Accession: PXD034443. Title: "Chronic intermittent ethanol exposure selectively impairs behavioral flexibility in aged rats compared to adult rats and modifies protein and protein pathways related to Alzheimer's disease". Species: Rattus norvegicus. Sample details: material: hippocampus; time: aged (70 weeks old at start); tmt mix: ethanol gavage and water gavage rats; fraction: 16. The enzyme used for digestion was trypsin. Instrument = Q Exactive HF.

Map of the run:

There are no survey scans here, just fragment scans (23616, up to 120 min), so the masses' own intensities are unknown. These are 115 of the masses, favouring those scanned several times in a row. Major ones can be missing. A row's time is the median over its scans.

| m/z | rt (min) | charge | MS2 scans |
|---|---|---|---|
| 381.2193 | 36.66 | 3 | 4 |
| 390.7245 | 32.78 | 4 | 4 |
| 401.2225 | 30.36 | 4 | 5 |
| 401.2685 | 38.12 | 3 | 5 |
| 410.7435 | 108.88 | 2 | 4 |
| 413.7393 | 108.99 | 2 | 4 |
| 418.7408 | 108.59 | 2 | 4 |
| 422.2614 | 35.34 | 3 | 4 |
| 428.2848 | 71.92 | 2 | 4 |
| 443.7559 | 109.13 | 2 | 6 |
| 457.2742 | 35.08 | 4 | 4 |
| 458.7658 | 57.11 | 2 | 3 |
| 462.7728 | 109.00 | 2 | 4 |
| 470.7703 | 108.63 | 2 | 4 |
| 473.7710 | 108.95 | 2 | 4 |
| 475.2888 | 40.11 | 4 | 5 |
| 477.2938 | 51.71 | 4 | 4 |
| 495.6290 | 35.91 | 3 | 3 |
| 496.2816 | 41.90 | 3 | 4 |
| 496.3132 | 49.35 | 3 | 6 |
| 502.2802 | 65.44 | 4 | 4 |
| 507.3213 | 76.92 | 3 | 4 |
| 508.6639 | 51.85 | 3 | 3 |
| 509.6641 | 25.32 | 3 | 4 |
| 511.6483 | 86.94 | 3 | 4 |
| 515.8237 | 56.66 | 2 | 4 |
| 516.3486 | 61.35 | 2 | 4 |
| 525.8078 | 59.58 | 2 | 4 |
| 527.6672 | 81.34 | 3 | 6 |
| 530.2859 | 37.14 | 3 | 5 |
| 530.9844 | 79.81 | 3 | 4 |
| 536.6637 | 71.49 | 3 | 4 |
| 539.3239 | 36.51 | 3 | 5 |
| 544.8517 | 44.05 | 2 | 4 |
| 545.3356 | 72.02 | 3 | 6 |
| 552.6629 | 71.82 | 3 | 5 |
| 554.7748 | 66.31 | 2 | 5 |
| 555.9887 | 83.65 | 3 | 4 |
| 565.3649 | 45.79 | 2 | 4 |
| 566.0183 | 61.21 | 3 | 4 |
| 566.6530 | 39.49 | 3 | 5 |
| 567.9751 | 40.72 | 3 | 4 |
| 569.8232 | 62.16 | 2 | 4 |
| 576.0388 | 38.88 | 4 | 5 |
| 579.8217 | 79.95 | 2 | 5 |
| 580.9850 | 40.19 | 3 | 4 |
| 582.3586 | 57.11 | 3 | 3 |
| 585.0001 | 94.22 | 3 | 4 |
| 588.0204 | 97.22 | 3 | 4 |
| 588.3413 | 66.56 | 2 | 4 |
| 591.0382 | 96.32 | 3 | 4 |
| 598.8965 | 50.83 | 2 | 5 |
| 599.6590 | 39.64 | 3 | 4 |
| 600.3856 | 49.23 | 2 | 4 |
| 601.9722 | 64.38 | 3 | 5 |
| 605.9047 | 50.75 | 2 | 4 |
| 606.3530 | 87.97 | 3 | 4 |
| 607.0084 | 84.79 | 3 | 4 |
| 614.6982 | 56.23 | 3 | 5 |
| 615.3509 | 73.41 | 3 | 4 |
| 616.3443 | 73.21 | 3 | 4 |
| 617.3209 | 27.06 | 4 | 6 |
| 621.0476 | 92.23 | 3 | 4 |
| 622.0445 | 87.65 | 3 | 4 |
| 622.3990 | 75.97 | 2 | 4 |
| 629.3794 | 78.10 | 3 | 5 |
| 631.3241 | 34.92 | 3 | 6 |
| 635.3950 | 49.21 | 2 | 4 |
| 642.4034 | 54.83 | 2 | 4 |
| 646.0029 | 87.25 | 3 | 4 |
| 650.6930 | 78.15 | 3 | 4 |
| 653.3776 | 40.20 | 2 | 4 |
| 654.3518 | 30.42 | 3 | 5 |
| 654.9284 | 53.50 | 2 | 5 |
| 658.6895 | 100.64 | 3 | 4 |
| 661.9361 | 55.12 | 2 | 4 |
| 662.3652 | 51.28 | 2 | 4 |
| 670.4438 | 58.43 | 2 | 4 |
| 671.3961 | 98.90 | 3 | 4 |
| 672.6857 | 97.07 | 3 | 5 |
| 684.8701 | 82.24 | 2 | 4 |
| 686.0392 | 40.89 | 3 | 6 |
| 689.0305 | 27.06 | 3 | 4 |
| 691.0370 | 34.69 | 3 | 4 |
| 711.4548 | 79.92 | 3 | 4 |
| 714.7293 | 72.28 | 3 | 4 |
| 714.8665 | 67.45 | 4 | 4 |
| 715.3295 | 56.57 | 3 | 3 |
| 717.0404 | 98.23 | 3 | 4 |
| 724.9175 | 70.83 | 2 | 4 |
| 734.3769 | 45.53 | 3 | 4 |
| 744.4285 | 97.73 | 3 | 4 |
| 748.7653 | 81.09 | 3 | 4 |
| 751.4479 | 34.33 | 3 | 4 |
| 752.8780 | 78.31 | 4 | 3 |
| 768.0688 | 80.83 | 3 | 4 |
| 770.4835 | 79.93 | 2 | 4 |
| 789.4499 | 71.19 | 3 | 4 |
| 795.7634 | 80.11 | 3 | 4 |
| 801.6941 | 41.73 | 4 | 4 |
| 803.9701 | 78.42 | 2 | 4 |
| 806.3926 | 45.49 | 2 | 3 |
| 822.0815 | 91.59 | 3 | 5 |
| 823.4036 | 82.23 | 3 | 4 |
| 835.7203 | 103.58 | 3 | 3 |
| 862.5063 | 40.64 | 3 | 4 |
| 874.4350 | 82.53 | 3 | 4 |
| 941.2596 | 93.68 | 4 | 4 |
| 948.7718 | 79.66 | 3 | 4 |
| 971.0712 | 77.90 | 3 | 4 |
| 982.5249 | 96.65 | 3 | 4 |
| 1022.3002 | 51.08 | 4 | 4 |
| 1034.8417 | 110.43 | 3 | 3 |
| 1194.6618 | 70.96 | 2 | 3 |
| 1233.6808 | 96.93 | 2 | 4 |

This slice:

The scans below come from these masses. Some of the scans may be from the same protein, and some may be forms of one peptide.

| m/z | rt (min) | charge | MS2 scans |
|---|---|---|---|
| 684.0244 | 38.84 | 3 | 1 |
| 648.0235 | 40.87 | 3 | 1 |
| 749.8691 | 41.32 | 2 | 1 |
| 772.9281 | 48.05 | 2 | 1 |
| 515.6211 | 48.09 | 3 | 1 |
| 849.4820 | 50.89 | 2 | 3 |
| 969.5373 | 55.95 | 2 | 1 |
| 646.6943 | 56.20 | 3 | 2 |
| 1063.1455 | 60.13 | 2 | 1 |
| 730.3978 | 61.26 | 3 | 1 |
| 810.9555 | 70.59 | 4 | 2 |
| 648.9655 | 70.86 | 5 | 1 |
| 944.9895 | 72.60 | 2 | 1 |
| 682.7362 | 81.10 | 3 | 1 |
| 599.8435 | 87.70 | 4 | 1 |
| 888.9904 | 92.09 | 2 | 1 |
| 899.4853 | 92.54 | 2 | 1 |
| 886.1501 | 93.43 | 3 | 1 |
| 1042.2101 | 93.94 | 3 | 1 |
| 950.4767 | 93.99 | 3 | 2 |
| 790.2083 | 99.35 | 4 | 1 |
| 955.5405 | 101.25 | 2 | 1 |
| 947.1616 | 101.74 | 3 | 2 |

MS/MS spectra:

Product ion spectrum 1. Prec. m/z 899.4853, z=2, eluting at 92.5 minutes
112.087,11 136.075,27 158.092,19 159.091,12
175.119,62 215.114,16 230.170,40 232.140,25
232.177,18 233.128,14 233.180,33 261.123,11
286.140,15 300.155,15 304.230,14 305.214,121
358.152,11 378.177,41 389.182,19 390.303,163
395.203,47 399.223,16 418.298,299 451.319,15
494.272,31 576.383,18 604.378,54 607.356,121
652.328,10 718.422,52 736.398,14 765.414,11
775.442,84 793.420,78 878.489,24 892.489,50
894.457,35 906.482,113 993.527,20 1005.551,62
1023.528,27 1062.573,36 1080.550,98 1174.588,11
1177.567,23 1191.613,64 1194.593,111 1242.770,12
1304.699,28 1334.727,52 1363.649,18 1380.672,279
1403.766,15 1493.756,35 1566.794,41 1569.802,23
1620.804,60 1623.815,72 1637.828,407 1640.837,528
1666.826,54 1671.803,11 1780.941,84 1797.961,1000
Candidates:
* [TMTpro]-IWNGMVGELVYGR	very strong
Peak assignments:
y_1	175.119
y_2	232.140
y_3	395.203
y_4	494.272
y_5	607.356
y_6	736.398
y_7	793.420
y_8	892.489
y_9	1023.528
y_10	1080.550
y_11	1194.593
y_12	1380.672
b_1	418.298
b_2	604.378
b_3	718.422
b_4	775.442
b_5	906.482
b_6	1005.551
b_7	1062.573
b_8	1191.613
b_9	1304.699
b_10	1403.766
y_1-NH3	158.092
y_2-NH3	215.114
y_3-NH3	378.177
y_11-NH3	1177.567
y_12-NH3	1363.649
b_8-NH3	1174.588
a_1	390.303
a_2	576.383
a_5	878.489
precursor	1797.961
internal-VGE	286.140
internal-GEL	300.155
internal-WNG	358.152
internal-VGEL	399.223
imm(R-NH3)	112.087
imm(Y)	136.075
imm(W)	159.091
cleaved tag	305.214

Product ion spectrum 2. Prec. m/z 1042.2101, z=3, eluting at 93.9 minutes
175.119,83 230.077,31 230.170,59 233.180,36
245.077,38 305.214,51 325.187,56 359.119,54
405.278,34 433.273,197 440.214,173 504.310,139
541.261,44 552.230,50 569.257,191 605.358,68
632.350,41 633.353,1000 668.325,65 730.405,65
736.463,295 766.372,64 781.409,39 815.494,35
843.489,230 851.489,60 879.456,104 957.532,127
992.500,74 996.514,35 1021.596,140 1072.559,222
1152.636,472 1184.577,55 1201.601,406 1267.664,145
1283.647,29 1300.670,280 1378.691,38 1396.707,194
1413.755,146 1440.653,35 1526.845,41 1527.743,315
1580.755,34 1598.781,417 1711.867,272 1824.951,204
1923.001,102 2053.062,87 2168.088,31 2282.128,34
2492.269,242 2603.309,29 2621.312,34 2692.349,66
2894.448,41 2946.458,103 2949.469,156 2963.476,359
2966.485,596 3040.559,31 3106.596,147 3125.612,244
Candidates:
* [TMTpro]-QAEPLNDEVLLAMEDMGLDK[TMTpro]ER	very strong
Peak assignments:
y_1	175.119
y_3	736.463
y_4	851.489
y_6	1021.596
y_7	1152.636
y_8	1267.664
y_9	1396.707
y_10	1527.743
y_11	1598.781
y_12	1711.867
y_13	1824.951
y_15	2053.062
y_16	2168.088
y_17	2282.128
y_19	2492.269
y_20	2621.312
y_21	2692.349
b_1	433.273
b_2	504.310
b_3	633.353
b_4	730.405
b_5	843.489
b_6	957.532
b_7	1072.559
b_8	1201.601
b_9	1300.670
b_10	1413.755
b_11	1526.845
y_9-H2O	1378.691
y_20-H2O	2603.309
b_8-NH3	1184.577
b_9-NH3	1283.647
a_1	405.278
a_3	605.358
a_5	815.494
internal-ND	230.077
internal-DE	245.077
internal-PLN	325.187
internal-NDE	359.119
internal-PLND	440.214
internal-PLNDE	569.257
internal-PLNDEV	668.325
cleaved tag	305.214

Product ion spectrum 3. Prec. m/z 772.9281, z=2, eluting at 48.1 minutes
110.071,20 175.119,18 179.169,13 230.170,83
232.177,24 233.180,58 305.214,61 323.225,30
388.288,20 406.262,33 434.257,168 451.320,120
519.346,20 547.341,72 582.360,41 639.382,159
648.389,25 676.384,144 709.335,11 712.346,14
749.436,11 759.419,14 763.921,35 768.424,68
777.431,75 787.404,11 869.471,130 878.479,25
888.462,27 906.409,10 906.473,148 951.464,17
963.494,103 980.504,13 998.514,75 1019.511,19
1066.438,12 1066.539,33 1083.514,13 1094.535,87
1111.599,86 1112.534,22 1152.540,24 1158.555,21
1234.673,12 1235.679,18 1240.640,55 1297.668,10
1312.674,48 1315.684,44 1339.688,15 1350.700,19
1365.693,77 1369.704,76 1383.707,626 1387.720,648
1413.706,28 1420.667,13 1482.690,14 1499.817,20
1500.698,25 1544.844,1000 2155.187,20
Candidates:
* [TMTpro]-ELETEGMK[TMTpro]	very strong
Peak assignments:
y_1	451.320
y_2	582.360
y_3	639.382
y_4	768.424
y_5	869.471
y_6	998.514
y_7	1111.599
b_1	434.257
b_2	547.341
b_3	676.384
b_4	777.431
b_5	906.473
b_6	963.494
b_7	1094.535
y_6-H2O	980.504
b_4-H2O	759.419
b_5-H2O	888.462
a_1	406.262
a_2	519.346
a_3	648.389
a_4	749.436
a_5	878.479
a_7	1066.539
precursor-H2O(2+)	763.921
precursor	1544.844
cleaved tag	305.214

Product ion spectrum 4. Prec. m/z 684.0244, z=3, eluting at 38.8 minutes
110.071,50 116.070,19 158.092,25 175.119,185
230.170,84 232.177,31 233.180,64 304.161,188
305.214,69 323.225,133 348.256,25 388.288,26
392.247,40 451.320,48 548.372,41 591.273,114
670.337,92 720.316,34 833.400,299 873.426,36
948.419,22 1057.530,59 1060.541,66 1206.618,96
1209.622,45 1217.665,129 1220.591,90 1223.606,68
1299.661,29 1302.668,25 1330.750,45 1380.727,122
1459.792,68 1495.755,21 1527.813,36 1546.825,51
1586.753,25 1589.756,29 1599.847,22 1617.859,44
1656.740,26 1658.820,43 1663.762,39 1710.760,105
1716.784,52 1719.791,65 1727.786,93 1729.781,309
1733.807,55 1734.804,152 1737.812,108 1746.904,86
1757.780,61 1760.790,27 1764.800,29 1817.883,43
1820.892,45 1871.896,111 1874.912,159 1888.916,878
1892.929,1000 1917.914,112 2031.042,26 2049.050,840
Candidates:
* [TMTpro]-SYN[Deamidated]K[TMTpro]DLESAEER	very strong
Peak assignments:
y_1	175.119
y_2	304.161
y_5	591.273
y_6	720.316
y_7	833.400
y_8	948.419
y_9	1380.727
y_10	1495.755
y_11	1658.820
b_1	392.247
b_3	670.337
b_5	1217.665
b_6	1330.750
b_7	1459.792
b_8	1546.825
b_9	1617.859
b_10	1746.904
y_1-NH3	158.092
b_9-H2O	1599.847
cleaved tag	305.214

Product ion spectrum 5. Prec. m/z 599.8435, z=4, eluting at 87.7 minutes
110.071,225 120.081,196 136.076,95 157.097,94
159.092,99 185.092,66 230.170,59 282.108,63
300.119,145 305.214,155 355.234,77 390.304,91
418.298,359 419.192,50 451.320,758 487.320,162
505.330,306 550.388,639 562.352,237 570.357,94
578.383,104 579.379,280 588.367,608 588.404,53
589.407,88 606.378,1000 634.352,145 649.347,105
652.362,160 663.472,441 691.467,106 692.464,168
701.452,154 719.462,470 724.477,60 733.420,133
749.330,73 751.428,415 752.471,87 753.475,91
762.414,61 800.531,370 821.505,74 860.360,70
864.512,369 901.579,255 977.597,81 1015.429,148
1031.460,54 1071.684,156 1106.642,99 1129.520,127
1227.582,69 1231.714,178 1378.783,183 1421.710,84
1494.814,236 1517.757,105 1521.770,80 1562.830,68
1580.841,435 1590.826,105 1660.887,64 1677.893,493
Candidates:
* [TMTpro]-LSTLPSDFC[Carbamidomethyl]GLTHLVK[TMTpro]	very strong
Peak assignments:
y_1	451.320
y_2	550.388
y_3	663.472
y_4	800.531
y_5	901.579
y_7	1071.684
y_8	1231.714
y_9	1378.783
y_11	1580.841
y_12	1677.893
b_1	418.298
b_2	505.330
b_3	606.378
b_4	719.462
y_11-H2O	1562.830
b_2-H2O	487.320
b_3-H2O	588.367
b_4-H2O	701.452
a_1	390.304
a_3	578.383
a_4	691.467
internal-PS-CO	157.097
internal-PS	185.092
internal-PSD-H2O	282.108
internal-PSD	300.119
imm(H)	110.071
imm(F)	120.081
cleaved tag	305.214

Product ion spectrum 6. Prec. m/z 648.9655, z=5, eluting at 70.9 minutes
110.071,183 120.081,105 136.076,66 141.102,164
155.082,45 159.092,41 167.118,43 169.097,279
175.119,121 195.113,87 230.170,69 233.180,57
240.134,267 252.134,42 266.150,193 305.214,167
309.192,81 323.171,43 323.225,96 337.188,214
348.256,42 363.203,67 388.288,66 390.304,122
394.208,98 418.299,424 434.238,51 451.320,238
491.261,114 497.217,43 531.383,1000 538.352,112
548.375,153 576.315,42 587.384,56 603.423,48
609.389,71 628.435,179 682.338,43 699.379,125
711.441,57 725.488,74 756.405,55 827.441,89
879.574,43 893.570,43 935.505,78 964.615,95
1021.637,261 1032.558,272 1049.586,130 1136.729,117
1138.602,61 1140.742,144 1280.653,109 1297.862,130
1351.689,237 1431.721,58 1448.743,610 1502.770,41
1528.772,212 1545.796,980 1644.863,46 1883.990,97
Candidates:
* [TMTpro]-LLPPPAAGPPAAPAAVPPAAC[Carbamidomethyl]PPRPTAPASR	very strong
Peak assignments:
y_1	175.119
y_7	699.379
y_10	1049.586
y_12	1280.653
y_13	1351.689
y_14	1448.743
y_15	1545.796
y_16	1644.863
y_19	1883.990
b_1	418.299
b_2	531.383
b_3	628.435
b_4	725.488
b_6	893.570
b_7	964.615
b_8	1021.637
y_9-NH3	935.505
y_10-NH3	1032.558
y_14-NH3	1431.721
y_15-NH3	1528.772
a_1	390.304
internal-PA-CO	141.102
internal-GP	155.082
internal-PP-CO	167.118
internal-PA	169.097
internal-PP	195.113
internal-PAA	240.134
internal-GPP	252.134
internal-PPA	266.150
internal-AGPP	323.171
internal-PPAA	337.188
internal-PPPA	363.203
internal-PPAAG	394.208
internal-PPPAA	434.238
internal-PPPAAG	491.261
internal-PPAAC[Carbamidomethyl]	497.217
cleaved tag	305.214

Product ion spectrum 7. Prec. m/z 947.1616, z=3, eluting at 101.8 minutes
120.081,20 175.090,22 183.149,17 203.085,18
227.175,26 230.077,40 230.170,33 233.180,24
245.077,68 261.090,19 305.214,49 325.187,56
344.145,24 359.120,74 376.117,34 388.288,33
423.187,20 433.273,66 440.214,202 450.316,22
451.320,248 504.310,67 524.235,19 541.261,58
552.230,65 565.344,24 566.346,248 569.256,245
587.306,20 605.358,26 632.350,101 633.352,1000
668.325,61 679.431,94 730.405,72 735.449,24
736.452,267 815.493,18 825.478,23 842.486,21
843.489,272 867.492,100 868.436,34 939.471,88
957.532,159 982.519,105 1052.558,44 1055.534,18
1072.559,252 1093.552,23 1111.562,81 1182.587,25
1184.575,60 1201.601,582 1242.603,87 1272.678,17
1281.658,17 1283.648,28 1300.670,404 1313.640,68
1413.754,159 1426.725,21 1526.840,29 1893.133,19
Relative to scan 2, this peptide measures about 285.15 Da lighter. The peaks in common include scan 2's b_4, b_5, b_6, b_7, b_8, b_9, b_10 and b_11. Moved by the same mass: that scan's y_3 to 451.320 (y_1 here), y_4 to 566.346 (y_2 here), y_6 to 736.452 (y_4 here), y_7 to 867.492 (y_5 here), y_8 to 982.519 (y_6 here).
Candidates:
* [TMTpro]-QAEPLNDEVLLAMEDMGLDK[TMTpro]	very strong
Peak assignments:
y_1	451.320
y_2	566.346
y_3	679.431
y_4	736.452
y_5	867.492
y_6	982.519
y_7	1111.562
y_8	1242.603
y_9	1313.640
y_10	1426.725
y_16(2+)	1055.534
b_1	433.273
b_2	504.310
b_3	633.352
b_4	730.405
b_5	843.489
b_6	957.532
b_7	1072.559
b_8	1201.601
b_9	1300.670
b_10	1413.754
b_11	1526.840
y_7-H2O	1093.552
b_5-H2O	825.478
b_8-NH3	1184.575
b_9-NH3	1283.648
a_3	605.358
a_5	815.493
a_9	1272.678
internal-AM-CO	175.090
internal-AM	203.085
internal-LL	227.175
internal-ND	230.077
internal-DE	245.077
internal-ME	261.090
internal-PLN	325.187
internal-DEV	344.145
internal-NDE	359.120
internal-MED	376.117
internal-PLND	440.214
internal-PLNDE	569.256
internal-PLNDEV	668.325
cleaved tag	305.214

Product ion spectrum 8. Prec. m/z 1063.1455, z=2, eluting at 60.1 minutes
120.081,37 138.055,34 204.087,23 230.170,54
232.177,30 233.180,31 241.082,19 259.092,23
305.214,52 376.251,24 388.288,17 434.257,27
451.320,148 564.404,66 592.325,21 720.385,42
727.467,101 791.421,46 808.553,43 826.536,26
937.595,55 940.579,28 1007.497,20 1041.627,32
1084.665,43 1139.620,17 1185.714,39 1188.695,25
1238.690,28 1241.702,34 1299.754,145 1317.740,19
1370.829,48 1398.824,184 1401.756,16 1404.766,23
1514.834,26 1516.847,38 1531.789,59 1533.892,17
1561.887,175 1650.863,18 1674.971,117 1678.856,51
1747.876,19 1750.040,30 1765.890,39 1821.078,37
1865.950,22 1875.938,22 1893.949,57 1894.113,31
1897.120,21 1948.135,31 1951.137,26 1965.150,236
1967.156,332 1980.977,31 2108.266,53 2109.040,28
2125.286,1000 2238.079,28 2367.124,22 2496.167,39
Candidates:
* [TMTpro]-AK[TMTpro]EFTNVYIK[TMTpro]	very strong
Peak assignments:
y_1	451.320
y_2	564.404
y_3	727.467
y_4	826.536
y_5	940.579
y_6	1041.627
y_7	1188.695
y_8	1317.740
y_9	1750.040
b_1	376.251
b_2	808.553
b_3	937.595
b_4	1084.665
b_5	1185.714
b_6	1299.754
b_7	1398.824
b_8	1561.887
b_9	1674.971
a_7	1370.829
a_8	1533.892
precursor	2125.286
imm(F)	120.081
cleaved tag	305.214

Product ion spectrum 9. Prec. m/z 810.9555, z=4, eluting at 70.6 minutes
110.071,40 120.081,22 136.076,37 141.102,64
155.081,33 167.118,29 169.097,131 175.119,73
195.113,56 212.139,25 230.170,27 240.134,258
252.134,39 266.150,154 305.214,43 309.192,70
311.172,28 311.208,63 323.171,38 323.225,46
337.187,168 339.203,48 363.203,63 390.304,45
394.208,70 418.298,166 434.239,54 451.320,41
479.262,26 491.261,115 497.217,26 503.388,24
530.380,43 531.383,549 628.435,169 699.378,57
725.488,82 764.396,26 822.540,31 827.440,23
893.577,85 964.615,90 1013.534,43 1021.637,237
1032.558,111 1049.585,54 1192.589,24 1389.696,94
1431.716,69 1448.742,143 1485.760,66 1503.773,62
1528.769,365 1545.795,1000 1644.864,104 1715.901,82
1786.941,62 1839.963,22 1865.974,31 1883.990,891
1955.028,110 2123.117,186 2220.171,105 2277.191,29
The same neutral mass as scan 6, in a different charge state and at about the same time. Recurring here: scan 6's b_8, y_1, y_7, y_10, y_14, y_15, y_16 and y_19.
Candidates:
* [TMTpro]-LLPPPAAGPPAAPAAVPPAAC[Carbamidomethyl]PPRPTAPASR	very strong
Peak assignments:
y_1	175.119
y_7	699.378
y_10	1049.585
y_14	1448.742
y_15	1545.795
y_16	1644.864
y_17	1715.901
y_18	1786.941
y_19	1883.990
y_20	1955.028
y_21(2+)	1013.534
y_22	2123.117
y_23	2220.171
y_24	2277.191
b_1	418.298
b_2	531.383
b_3	628.435
b_4	725.488
b_5	822.540
b_6	893.577
b_7	964.615
b_8	1021.637
y_10-NH3	1032.558
y_11-NH3	1192.589
y_14-NH3	1431.716
y_15-NH3	1528.769
y_15-H2O(2+)	764.396
y_19-H2O	1865.974
a_1	390.304
a_2	503.388
internal-PA-CO	141.102
internal-GP	155.081
internal-PP-CO	167.118
internal-PA	169.097
internal-PP	195.113
internal-PAA	240.134
internal-GPP	252.134
internal-PPA	266.150
internal-AAPA	311.172
internal-AGPP	323.171
internal-PPAA	337.187
internal-PAAV	339.203
internal-PPPA	363.203
internal-PPAAG	394.208
internal-PPPAA	434.239
internal-PAAPAA	479.262
internal-PPPAAG	491.261
internal-PPAAC[Carbamidomethyl]	497.217
cleaved tag	305.214

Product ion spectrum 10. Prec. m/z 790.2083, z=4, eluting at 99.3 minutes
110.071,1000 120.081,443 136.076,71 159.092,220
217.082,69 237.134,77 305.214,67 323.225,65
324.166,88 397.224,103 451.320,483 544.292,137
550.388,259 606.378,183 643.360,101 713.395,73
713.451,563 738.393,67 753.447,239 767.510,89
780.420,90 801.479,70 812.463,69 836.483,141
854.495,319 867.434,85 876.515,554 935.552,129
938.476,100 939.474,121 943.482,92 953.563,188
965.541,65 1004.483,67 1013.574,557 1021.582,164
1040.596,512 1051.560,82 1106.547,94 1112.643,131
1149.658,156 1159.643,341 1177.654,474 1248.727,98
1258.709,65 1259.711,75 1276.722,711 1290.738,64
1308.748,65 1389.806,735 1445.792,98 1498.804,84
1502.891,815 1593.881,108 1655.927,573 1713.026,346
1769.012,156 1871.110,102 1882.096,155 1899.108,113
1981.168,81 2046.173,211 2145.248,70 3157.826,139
Candidates:
* [TMTpro]-TSLFTVSHVIIPLWFVHYYVK[TMTpro]	very strong
Peak assignments:
y_1	451.320
y_2	550.388
y_3	713.451
y_4	876.515
y_5	1013.574
y_6	1112.643
y_7	1259.711
y_8	1445.792
y_10	1655.927
y_11	1769.012
y_12	1882.096
y_13	1981.168
b_3	606.378
b_4	753.447
b_5	854.495
b_6	953.563
b_7	1040.596
b_8	1177.654
b_9	1276.722
b_10	1389.806
b_11	1502.891
b_13	1713.026
b_14	1899.108
b_15	2046.173
b_16	2145.248
b_5-H2O	836.483
b_6-H2O	935.552
b_8-H2O	1159.643
b_9-H2O	1258.709
a_8	1149.658
a_9	1248.727
a_14	1871.110
precursor	3157.826
internal-HV	237.134
internal-VSH	324.166
internal-PLW	397.224
internal-PLWF	544.292
internal-PLWFV	643.360
internal-PLWFVH	780.420
imm(H)	110.071
imm(F)	120.081
imm(Y)	136.076
imm(W)	159.092
cleaved tag	305.214

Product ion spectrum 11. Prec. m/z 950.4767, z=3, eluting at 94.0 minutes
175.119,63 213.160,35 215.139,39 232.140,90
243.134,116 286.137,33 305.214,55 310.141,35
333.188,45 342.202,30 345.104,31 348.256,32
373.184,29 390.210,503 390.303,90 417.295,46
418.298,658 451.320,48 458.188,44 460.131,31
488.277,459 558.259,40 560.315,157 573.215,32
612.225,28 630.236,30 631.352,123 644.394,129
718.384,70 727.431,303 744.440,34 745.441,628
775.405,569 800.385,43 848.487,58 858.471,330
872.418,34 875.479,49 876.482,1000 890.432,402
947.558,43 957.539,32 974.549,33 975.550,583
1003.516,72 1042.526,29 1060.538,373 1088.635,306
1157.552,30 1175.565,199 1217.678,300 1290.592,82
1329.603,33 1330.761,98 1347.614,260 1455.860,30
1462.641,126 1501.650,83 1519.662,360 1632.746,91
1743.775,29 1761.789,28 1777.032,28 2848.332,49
Candidates:
* [TMTpro]-IPETMVLELGDGDDGLDGSAAVGTGR	very strong
Peak assignments:
y_1	175.119
y_2	232.140
y_3	333.188
y_4	390.210
y_6	560.315
y_7	631.352
y_8	718.384
y_9	775.405
y_10	890.432
y_11	1003.516
y_12	1060.538
y_13	1175.565
y_14	1290.592
y_15	1347.614
y_16	1462.641
y_17	1519.662
y_18	1632.746
y_19	1761.789
b_1	418.298
b_3	644.394
b_4	745.441
b_5	876.482
b_6	975.550
b_7	1088.635
b_8	1217.678
b_9	1330.761
y_4-NH3	373.184
y_10-H2O	872.418
y_12-H2O	1042.526
y_13-H2O	1157.552
y_15-H2O	1329.603
y_17-H2O	1501.650
y_19-H2O	1743.775
b_4-H2O	727.431
b_5-H2O	858.471
b_6-H2O	957.539
a_1	390.303
a_5	848.487
a_6	947.558
internal-VL	213.160
internal-LE-CO	215.139
internal-LE	243.134
internal-LGD	286.137
internal-VLE	342.202
internal-GDGD	345.104
internal-PETMV	558.259
cleaved tag	305.214

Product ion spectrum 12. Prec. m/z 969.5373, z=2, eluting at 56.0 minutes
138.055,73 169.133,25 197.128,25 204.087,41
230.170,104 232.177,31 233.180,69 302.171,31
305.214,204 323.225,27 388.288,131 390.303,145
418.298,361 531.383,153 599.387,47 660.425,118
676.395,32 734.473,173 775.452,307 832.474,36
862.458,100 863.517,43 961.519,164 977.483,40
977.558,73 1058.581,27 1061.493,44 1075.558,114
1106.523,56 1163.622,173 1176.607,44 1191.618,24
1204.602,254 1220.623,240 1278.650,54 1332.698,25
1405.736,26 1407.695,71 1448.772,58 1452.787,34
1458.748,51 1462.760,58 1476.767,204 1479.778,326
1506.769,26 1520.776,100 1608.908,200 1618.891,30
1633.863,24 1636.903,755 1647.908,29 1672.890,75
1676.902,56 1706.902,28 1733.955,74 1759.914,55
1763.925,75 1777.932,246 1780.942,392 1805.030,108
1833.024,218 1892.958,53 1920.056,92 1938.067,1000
Candidates:
* [TMTpro]-IIEN[Deamidated]GENEK[TMTpro]PVS	very strong
Peak assignments:
y_3	302.171
y_4	734.473
y_5	863.517
y_6	977.558
y_8	1163.622
y_9	1278.650
y_10	1407.695
y_11	1520.776
b_1	418.298
b_2	531.383
b_3	660.425
b_4	775.452
b_5	832.474
b_6	961.519
b_7	1075.558
b_8	1204.602
b_9	1636.903
b_10	1733.955
b_11	1833.024
b_9-H2O	1618.891
a_1	390.303
a_8	1176.607
a_9	1608.908
a_11	1805.030
precursor	1938.067
internal-PV-CO	169.133
internal-PV	197.128
internal-NEK[TMTpro]	676.395
cleaved tag	305.214

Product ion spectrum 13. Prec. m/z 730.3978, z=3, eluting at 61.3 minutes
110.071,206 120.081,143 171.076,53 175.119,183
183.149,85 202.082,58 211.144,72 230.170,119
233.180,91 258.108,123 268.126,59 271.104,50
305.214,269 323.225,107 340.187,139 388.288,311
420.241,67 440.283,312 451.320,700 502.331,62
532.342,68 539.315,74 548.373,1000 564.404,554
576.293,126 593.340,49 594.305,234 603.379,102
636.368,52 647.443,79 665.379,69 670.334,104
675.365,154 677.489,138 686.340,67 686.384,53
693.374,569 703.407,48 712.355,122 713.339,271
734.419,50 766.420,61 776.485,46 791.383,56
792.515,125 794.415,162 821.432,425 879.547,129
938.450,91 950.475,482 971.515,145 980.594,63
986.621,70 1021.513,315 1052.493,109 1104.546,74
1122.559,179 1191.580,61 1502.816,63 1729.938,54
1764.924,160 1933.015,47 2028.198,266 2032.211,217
Candidates:
* [TMTpro]-DSSVQEATSTSDILK[TMTpro]	very strong
Peak assignments:
y_1	451.320
y_2	564.404
y_3	677.489
y_4	792.515
y_5	879.547
y_6	980.594
b_1	420.241
b_3	594.305
b_4	693.374
b_5	821.432
b_6	950.475
b_7	1021.513
b_8	1122.559
b_3-H2O	576.293
b_4-H2O	675.365
b_8-H2O	1104.546
b_9-H2O	1191.580
a_4	665.379
internal-QE	258.108
cleaved tag	305.214

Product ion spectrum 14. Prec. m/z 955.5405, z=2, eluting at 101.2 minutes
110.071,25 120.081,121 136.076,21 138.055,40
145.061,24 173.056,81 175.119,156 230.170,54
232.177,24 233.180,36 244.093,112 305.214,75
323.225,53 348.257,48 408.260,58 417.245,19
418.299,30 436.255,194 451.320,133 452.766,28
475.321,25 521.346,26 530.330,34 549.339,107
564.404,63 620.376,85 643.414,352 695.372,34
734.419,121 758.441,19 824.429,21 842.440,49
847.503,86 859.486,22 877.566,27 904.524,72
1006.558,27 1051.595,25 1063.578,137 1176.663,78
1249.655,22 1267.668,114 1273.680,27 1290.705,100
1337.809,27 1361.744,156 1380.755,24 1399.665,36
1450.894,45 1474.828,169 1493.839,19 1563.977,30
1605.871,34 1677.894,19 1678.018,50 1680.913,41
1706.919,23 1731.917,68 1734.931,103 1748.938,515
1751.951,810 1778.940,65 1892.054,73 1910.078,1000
Candidates:
* [TMTpro]-MLANLGFTDILLER	very strong
Peak assignments:
y_1	175.119
y_3	417.245
y_4	530.330
y_5	643.414
y_6	758.441
y_7	859.486
y_8	1006.558
y_9	1063.578
y_10	1176.663
y_11	1290.705
y_12	1361.744
y_13	1474.828
b_1	436.255
b_2	549.339
b_3	620.376
b_4	734.419
b_5	847.503
b_6	904.524
b_7	1051.595
b_9	1267.668
b_10	1380.755
b_11	1493.839
y_11-NH3	1273.680
b_9-H2O	1249.655
a_1	408.260
a_2	521.346
precursor	1910.078
imm(F)	120.081
cleaved tag	305.214

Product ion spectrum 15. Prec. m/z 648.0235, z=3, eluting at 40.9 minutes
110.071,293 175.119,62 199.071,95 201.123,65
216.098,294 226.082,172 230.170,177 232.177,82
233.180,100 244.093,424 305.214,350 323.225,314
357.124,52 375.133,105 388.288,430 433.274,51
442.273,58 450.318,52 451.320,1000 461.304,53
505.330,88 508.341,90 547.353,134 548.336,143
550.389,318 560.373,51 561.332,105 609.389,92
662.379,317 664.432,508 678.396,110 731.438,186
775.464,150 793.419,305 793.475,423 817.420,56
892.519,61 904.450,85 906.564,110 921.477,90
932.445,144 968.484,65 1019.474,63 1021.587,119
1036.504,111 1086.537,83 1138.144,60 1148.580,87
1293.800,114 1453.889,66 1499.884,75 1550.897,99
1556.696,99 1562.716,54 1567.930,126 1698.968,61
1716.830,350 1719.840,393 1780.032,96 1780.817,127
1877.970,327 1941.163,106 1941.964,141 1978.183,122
Candidates:
* NEMNK[TMTpro]DLENVK[TMTpro]	very strong
Peak assignments:
y_1	451.320
y_2	550.389
y_3	664.432
y_4	793.475
y_5	906.564
y_6	1021.587
y_7	1453.889
y_8	1567.930
y_9	1698.968
b_2	244.093
b_3	375.133
b_5	921.477
b_6	1036.504
y_4-H2O	775.464
y_8-NH3	1550.897
b_2-H2O	226.082
b_3-H2O	357.124
b_5-NH3	904.450
b_6-NH3	1019.474
a_2	216.098
internal-NK[TMTpro]	547.353
internal-K[TMTpro]D	548.336
internal-NK[TMTpro]D	662.379
internal-MNK[TMTpro]	678.396
internal-MNK[TMTpro]D	793.419
cleaved tag	305.214

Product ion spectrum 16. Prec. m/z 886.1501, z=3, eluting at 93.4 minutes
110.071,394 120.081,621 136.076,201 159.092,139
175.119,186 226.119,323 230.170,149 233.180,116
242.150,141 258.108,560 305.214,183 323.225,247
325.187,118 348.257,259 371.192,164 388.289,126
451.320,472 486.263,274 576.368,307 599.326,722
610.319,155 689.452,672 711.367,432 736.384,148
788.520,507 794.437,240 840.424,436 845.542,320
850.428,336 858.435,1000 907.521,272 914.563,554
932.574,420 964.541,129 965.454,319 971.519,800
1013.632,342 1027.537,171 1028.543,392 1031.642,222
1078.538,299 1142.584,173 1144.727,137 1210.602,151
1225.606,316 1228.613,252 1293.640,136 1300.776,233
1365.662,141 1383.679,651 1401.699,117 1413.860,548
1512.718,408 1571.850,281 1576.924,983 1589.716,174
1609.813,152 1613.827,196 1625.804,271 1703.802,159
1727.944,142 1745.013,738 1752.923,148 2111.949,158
Candidates:
* [TMTpro]-GLTIVGSVLEGTFLDNHPQAQR	very strong
Peak assignments:
y_1	175.119
y_5	599.326
y_6	736.384
y_7	850.428
y_8	965.454
y_9	1078.538
y_10	1225.606
y_12	1383.679
y_13	1512.718
y_14	1625.804
b_3	576.368
b_4	689.452
b_5	788.520
b_6	845.542
b_7	932.574
b_8	1031.642
b_9	1144.727
y_12-H2O	1365.662
b_7-H2O	914.563
b_8-H2O	1013.632
internal-PQ	226.119
imm(H)	110.071
imm(F)	120.081
cleaved tag	305.214

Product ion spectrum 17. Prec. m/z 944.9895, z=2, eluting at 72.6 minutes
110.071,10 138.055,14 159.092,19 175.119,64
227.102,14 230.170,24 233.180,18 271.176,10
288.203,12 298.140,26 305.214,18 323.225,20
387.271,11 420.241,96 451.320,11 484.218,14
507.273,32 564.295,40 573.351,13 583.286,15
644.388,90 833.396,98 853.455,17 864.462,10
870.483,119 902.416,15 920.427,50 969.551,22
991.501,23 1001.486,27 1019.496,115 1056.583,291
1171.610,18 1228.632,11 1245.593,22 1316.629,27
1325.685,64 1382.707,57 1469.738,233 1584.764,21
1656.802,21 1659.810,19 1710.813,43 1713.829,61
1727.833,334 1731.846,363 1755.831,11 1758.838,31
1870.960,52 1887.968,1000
Candidates:
* [TMTpro]-DSGPGDSVPEAWVIR	very strong
Peak assignments:
y_1	175.119
y_2	288.203
y_3	387.271
y_4	573.351
y_5	644.388
y_7	870.483
y_8	969.551
y_9	1056.583
y_10	1171.610
y_11	1228.632
y_12	1325.685
y_13	1382.707
y_14	1469.738
b_1	420.241
b_2	507.273
b_3	564.295
b_6	833.396
b_7	920.427
b_8	1019.496
b_10	1245.593
b_11	1316.629
y_2-NH3	271.176
y_7-NH3	853.455
b_7-H2O	902.416
b_8-H2O	1001.486
a_8	991.501
internal-PE	227.102
internal-PEA	298.140
internal-PEAW	484.218
internal-PEAWV	583.286
imm(W)	159.092
cleaved tag	305.214

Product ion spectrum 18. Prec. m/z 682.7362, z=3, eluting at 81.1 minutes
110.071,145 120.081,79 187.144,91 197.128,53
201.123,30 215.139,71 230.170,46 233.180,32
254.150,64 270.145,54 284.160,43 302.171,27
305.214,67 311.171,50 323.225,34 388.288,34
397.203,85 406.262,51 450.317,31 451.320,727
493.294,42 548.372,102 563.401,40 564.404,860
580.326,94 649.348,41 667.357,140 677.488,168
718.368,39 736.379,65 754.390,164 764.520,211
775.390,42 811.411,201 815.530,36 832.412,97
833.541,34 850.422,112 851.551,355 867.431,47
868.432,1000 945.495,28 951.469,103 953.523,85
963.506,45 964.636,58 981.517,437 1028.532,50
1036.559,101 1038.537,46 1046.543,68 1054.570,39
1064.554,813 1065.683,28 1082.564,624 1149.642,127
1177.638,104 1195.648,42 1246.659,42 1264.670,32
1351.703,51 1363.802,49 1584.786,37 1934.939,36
Candidates:
* [TMTpro]-TSSSSGGLTISSLLK[TMTpro]	very strong
Peak assignments:
y_1	451.320
y_2	564.404
y_3	677.488
y_4	764.520
y_5	851.551
y_6	964.636
y_7	1065.683
b_1	406.262
b_2	493.294
b_3	580.326
b_4	667.357
b_5	754.390
b_6	811.411
b_7	868.432
b_8	981.517
b_9	1082.564
b_10	1195.648
y_5-H2O	833.541
b_4-H2O	649.348
b_5-H2O	736.379
b_7-H2O	850.422
b_8-H2O	963.506
b_9-H2O	1064.554
b_10-H2O	1177.638
b_11-H2O	1264.670
b_12-H2O	1351.703
a_8	953.523
a_9	1054.570
internal-LT-CO	187.144
internal-LT-H2O	197.128
internal-IS	201.123
internal-LT	215.139
internal-TIS-H2O	284.160
internal-TIS	302.171
cleaved tag	305.214

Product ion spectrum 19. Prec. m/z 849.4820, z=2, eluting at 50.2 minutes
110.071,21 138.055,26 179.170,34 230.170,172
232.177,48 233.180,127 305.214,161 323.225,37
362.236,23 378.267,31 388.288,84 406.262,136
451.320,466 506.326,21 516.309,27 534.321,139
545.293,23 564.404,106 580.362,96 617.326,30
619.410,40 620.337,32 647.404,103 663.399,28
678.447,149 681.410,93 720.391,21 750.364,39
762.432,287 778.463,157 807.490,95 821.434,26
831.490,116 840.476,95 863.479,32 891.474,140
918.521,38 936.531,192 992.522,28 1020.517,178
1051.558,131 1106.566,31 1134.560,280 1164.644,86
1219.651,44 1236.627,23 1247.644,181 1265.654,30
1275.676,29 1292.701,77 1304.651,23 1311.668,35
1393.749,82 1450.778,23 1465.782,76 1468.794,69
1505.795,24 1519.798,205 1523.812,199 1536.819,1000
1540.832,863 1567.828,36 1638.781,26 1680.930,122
Candidates:
* [TMTpro]-TQLDEENLK[TMTpro]	very strong
Peak assignments:
y_1	451.320
y_2	564.404
y_3	678.447
y_4	807.490
y_5	936.531
y_6	1051.558
y_7	1164.644
y_8	1292.701
b_1	406.262
b_2	534.321
b_3	647.404
b_4	762.432
b_5	891.474
b_6	1020.517
b_7	1134.560
b_8	1247.644
y_5-H2O	918.521
y_8-NH3	1275.676
b_2-H2O	516.309
a_1	378.267
a_2	506.326
a_3	619.410
a_5	863.479
a_6	992.522
a_7	1106.566
a_8	1219.651
precursor-H2O(2+)	840.476
cleaved tag	305.214

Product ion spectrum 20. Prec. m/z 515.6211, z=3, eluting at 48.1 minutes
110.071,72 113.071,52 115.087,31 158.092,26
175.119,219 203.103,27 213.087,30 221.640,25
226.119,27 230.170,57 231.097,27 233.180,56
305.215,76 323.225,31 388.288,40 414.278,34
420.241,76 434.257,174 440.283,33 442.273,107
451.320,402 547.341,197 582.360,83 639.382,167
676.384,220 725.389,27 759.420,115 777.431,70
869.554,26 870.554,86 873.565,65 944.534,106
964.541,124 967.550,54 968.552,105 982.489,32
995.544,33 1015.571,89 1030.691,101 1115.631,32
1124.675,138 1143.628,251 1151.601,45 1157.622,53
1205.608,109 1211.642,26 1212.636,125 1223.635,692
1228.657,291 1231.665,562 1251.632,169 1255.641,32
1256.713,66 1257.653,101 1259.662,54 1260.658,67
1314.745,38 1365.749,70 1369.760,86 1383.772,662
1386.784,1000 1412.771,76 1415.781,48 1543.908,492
The same neutral mass as scan 3, in a different charge state and at about the same time. The peaks in common include scan 3's b_1, b_2, b_3, b_4, y_1, y_2 and y_3.
Candidates:
* [TMTpro]-ELETEGMK[TMTpro]	very strong
Peak assignments:
y_1	451.320
y_2	582.360
y_3	639.382
b_1	434.257
b_2	547.341
b_3	676.384
b_4	777.431
b_4-H2O	759.420
cleaved tag	305.215

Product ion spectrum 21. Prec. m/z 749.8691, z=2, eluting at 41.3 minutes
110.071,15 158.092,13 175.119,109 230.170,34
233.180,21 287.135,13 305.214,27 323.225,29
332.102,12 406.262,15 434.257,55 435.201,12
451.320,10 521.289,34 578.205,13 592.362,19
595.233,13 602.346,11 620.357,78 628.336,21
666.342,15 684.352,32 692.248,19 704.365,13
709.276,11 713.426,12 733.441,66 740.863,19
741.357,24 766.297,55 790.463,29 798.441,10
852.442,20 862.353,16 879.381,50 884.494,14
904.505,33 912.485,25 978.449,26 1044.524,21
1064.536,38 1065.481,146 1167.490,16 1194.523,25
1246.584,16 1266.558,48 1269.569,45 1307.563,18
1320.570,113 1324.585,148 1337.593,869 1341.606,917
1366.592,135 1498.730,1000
Candidates:
* [TMTpro]-ESVIGNC[Carbamidomethyl]MER	very strong
Peak assignments:
y_1	175.119
y_3	435.201
y_4	595.233
y_5	709.276
y_6	766.297
y_7	879.381
y_8	978.449
y_9	1065.481
b_1	434.257
b_2	521.289
b_3	620.357
b_4	733.441
b_5	790.463
b_6	904.505
b_7	1064.536
y_1-NH3	158.092
y_2-NH3	287.135
y_4-NH3	578.205
y_5-NH3	692.248
y_7-NH3	862.353
b_3-H2O	602.346
a_1	406.262
a_3	592.362
precursor-H2O(2+)	740.863
precursor-NH3(2+)	741.357
precursor	1498.730
cleaved tag	305.214

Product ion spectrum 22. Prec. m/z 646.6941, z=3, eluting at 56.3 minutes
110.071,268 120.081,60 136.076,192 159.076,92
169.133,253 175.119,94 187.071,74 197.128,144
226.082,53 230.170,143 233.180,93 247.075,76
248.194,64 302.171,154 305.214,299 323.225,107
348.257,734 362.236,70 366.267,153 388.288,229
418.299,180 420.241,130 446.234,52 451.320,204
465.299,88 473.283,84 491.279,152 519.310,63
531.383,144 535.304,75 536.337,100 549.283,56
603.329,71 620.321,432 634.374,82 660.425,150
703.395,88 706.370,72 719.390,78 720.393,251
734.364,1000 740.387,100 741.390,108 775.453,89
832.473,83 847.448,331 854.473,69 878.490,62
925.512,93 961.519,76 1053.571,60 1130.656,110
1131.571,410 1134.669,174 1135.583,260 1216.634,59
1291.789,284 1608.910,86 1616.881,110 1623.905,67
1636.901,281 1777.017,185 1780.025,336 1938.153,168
Same neutral mass as scan 12, in a different charge state and at about the same time. Recurring here: scan 12's b_1, b_2, b_3, b_4, b_5, b_6, b_9 and y_3.
Candidates:
* [TMTpro]-IIEN[Deamidated]GENEK[TMTpro]PVS	strong
Peak assignments:
y_3	302.171
b_1	418.299
b_2	531.383
b_3	660.425
b_4	775.453
b_5	832.473
b_6	961.519
b_9	1636.901
a_9	1608.910
cleaved tag	305.214

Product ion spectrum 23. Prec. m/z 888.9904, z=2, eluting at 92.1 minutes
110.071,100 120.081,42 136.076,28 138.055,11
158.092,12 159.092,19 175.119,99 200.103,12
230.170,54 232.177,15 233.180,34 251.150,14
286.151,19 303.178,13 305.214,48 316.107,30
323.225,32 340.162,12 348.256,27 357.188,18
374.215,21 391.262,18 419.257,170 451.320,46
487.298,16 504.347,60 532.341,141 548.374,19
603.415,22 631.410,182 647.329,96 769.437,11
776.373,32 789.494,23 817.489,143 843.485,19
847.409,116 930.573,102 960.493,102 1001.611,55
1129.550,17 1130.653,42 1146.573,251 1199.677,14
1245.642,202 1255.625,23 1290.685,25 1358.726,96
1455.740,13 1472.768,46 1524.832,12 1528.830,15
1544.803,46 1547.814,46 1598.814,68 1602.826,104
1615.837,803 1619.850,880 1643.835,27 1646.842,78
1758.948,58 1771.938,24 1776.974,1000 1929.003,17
Candidates:
* [TMTpro]-NIVWIAEC[Carbamidomethyl]IAQR	very strong
Peak assignments:
y_1	175.119
y_2	303.178
y_3	374.215
y_4	487.298
y_5	647.329
y_6	776.373
y_7	847.409
y_8	960.493
y_9	1146.573
y_10	1245.642
y_11	1358.726
b_1	419.257
b_2	532.341
b_3	631.410
b_4	817.489
b_5	930.573
b_6	1001.611
b_7	1130.653
b_8	1290.685
y_1-NH3	158.092
y_2-NH3	286.151
y_3-NH3	357.188
y_9-NH3	1129.550
a_1	391.262
a_2	504.347
a_3	603.415
a_4	789.494
precursor	1776.974
imm(W)	159.092
cleaved tag	305.214

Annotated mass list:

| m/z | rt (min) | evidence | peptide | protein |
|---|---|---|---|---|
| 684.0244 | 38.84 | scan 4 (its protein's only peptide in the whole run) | [TMTpro]-SYN[Deamidated]K[TMTpro]DLESAEER | Psmd3 (rests on one peptide) |
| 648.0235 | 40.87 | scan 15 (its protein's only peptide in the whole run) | NEMNK[TMTpro]DLENVK[TMTpro] | Apoa1 (rests on one peptide) |
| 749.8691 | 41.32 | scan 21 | [TMTpro]-ESVIGNC[Carbamidomethyl]MER | Sik3 |
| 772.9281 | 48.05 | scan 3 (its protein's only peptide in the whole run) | [TMTpro]-ELETEGMK[TMTpro] | Mical1 (rests on one peptide) |
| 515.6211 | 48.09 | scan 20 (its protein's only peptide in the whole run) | [TMTpro]-ELETEGMK[TMTpro] | Mical1 (rests on one peptide) |
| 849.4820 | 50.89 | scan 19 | [TMTpro]-TQLDEENLK[TMTpro] | Sik3 |
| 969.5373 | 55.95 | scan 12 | [TMTpro]-IIEN[Deamidated]GENEK[TMTpro]PVS | Rexo2 |
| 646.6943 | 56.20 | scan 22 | [TMTpro]-IIEN[Deamidated]GENEK[TMTpro]PVS | Rexo2 |
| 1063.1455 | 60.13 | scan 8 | [TMTpro]-AK[TMTpro]EFTNVYIK[TMTpro] | Pabpc1 |
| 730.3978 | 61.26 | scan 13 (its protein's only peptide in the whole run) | [TMTpro]-DSSVQEATSTSDILK[TMTpro] | Srrm1 (rests on one peptide) |
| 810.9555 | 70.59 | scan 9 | [TMTpro]-LLPPPAAGPPAAPAAVPPAAC[Carbamidomethyl]PPRPTAPASR | Sik3 |
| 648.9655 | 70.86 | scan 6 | [TMTpro]-LLPPPAAGPPAAPAAVPPAAC[Carbamidomethyl]PPRPTAPASR | Sik3 |
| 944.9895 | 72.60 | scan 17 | [TMTpro]-DSGPGDSVPEAWVIR | Dgkq |
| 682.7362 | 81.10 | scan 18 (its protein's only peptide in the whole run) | [TMTpro]-TSSSSGGLTISSLLK[TMTpro] | Vps53 (rests on one peptide) |
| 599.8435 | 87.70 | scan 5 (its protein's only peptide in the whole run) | [TMTpro]-LSTLPSDFC[Carbamidomethyl]GLTHLVK[TMTpro] | Lrrc59 (rests on one peptide) |
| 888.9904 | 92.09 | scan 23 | [TMTpro]-NIVWIAEC[Carbamidomethyl]IAQR | Atp6v0d1 |
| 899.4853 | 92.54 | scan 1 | [TMTpro]-IWNGMVGELVYGR | Gria3 |
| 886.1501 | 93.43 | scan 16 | [TMTpro]-GLTIVGSVLEGTFLDNHPQAQR | Slc12a5 |
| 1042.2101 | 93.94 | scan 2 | [TMTpro]-QAEPLNDEVLLAMEDMGLDK[TMTpro]ER | Sik3 |
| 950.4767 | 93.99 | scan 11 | [TMTpro]-IPETMVLELGDGDDGLDGSAAVGTGR | Dgkq |
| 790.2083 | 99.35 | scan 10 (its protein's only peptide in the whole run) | [TMTpro]-TSLFTVSHVIIPLWFVHYYVK[TMTpro] | Ndufb6 (rests on one peptide) |
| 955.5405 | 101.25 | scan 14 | [TMTpro]-MLANLGFTDILLER | Gria3 |
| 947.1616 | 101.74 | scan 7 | [TMTpro]-QAEPLNDEVLLAMEDMGLDK[TMTpro] | Sik3 |

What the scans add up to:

- Scans 1 and 14: 2 peptides of Glutamate receptor 3 (Gria3, P19492). These scans cover residues 240-253 and 483-495 of its 888 residues.
- Scans 2, 6, 7, 9, 19 and 21: 5 peptides of Serine/threonine-protein kinase SIK3 (Sik3, M0RD40). These scans cover residues 26-56, 100-108, 341-362 and 1221-1230 of its 1369 residues.
- Scans 11 and 17: 2 peptides of Diacylglycerol kinase theta (Dgkq, D3ZEY4). These scans cover residues 258-283 and 371-385 of its 937 residues.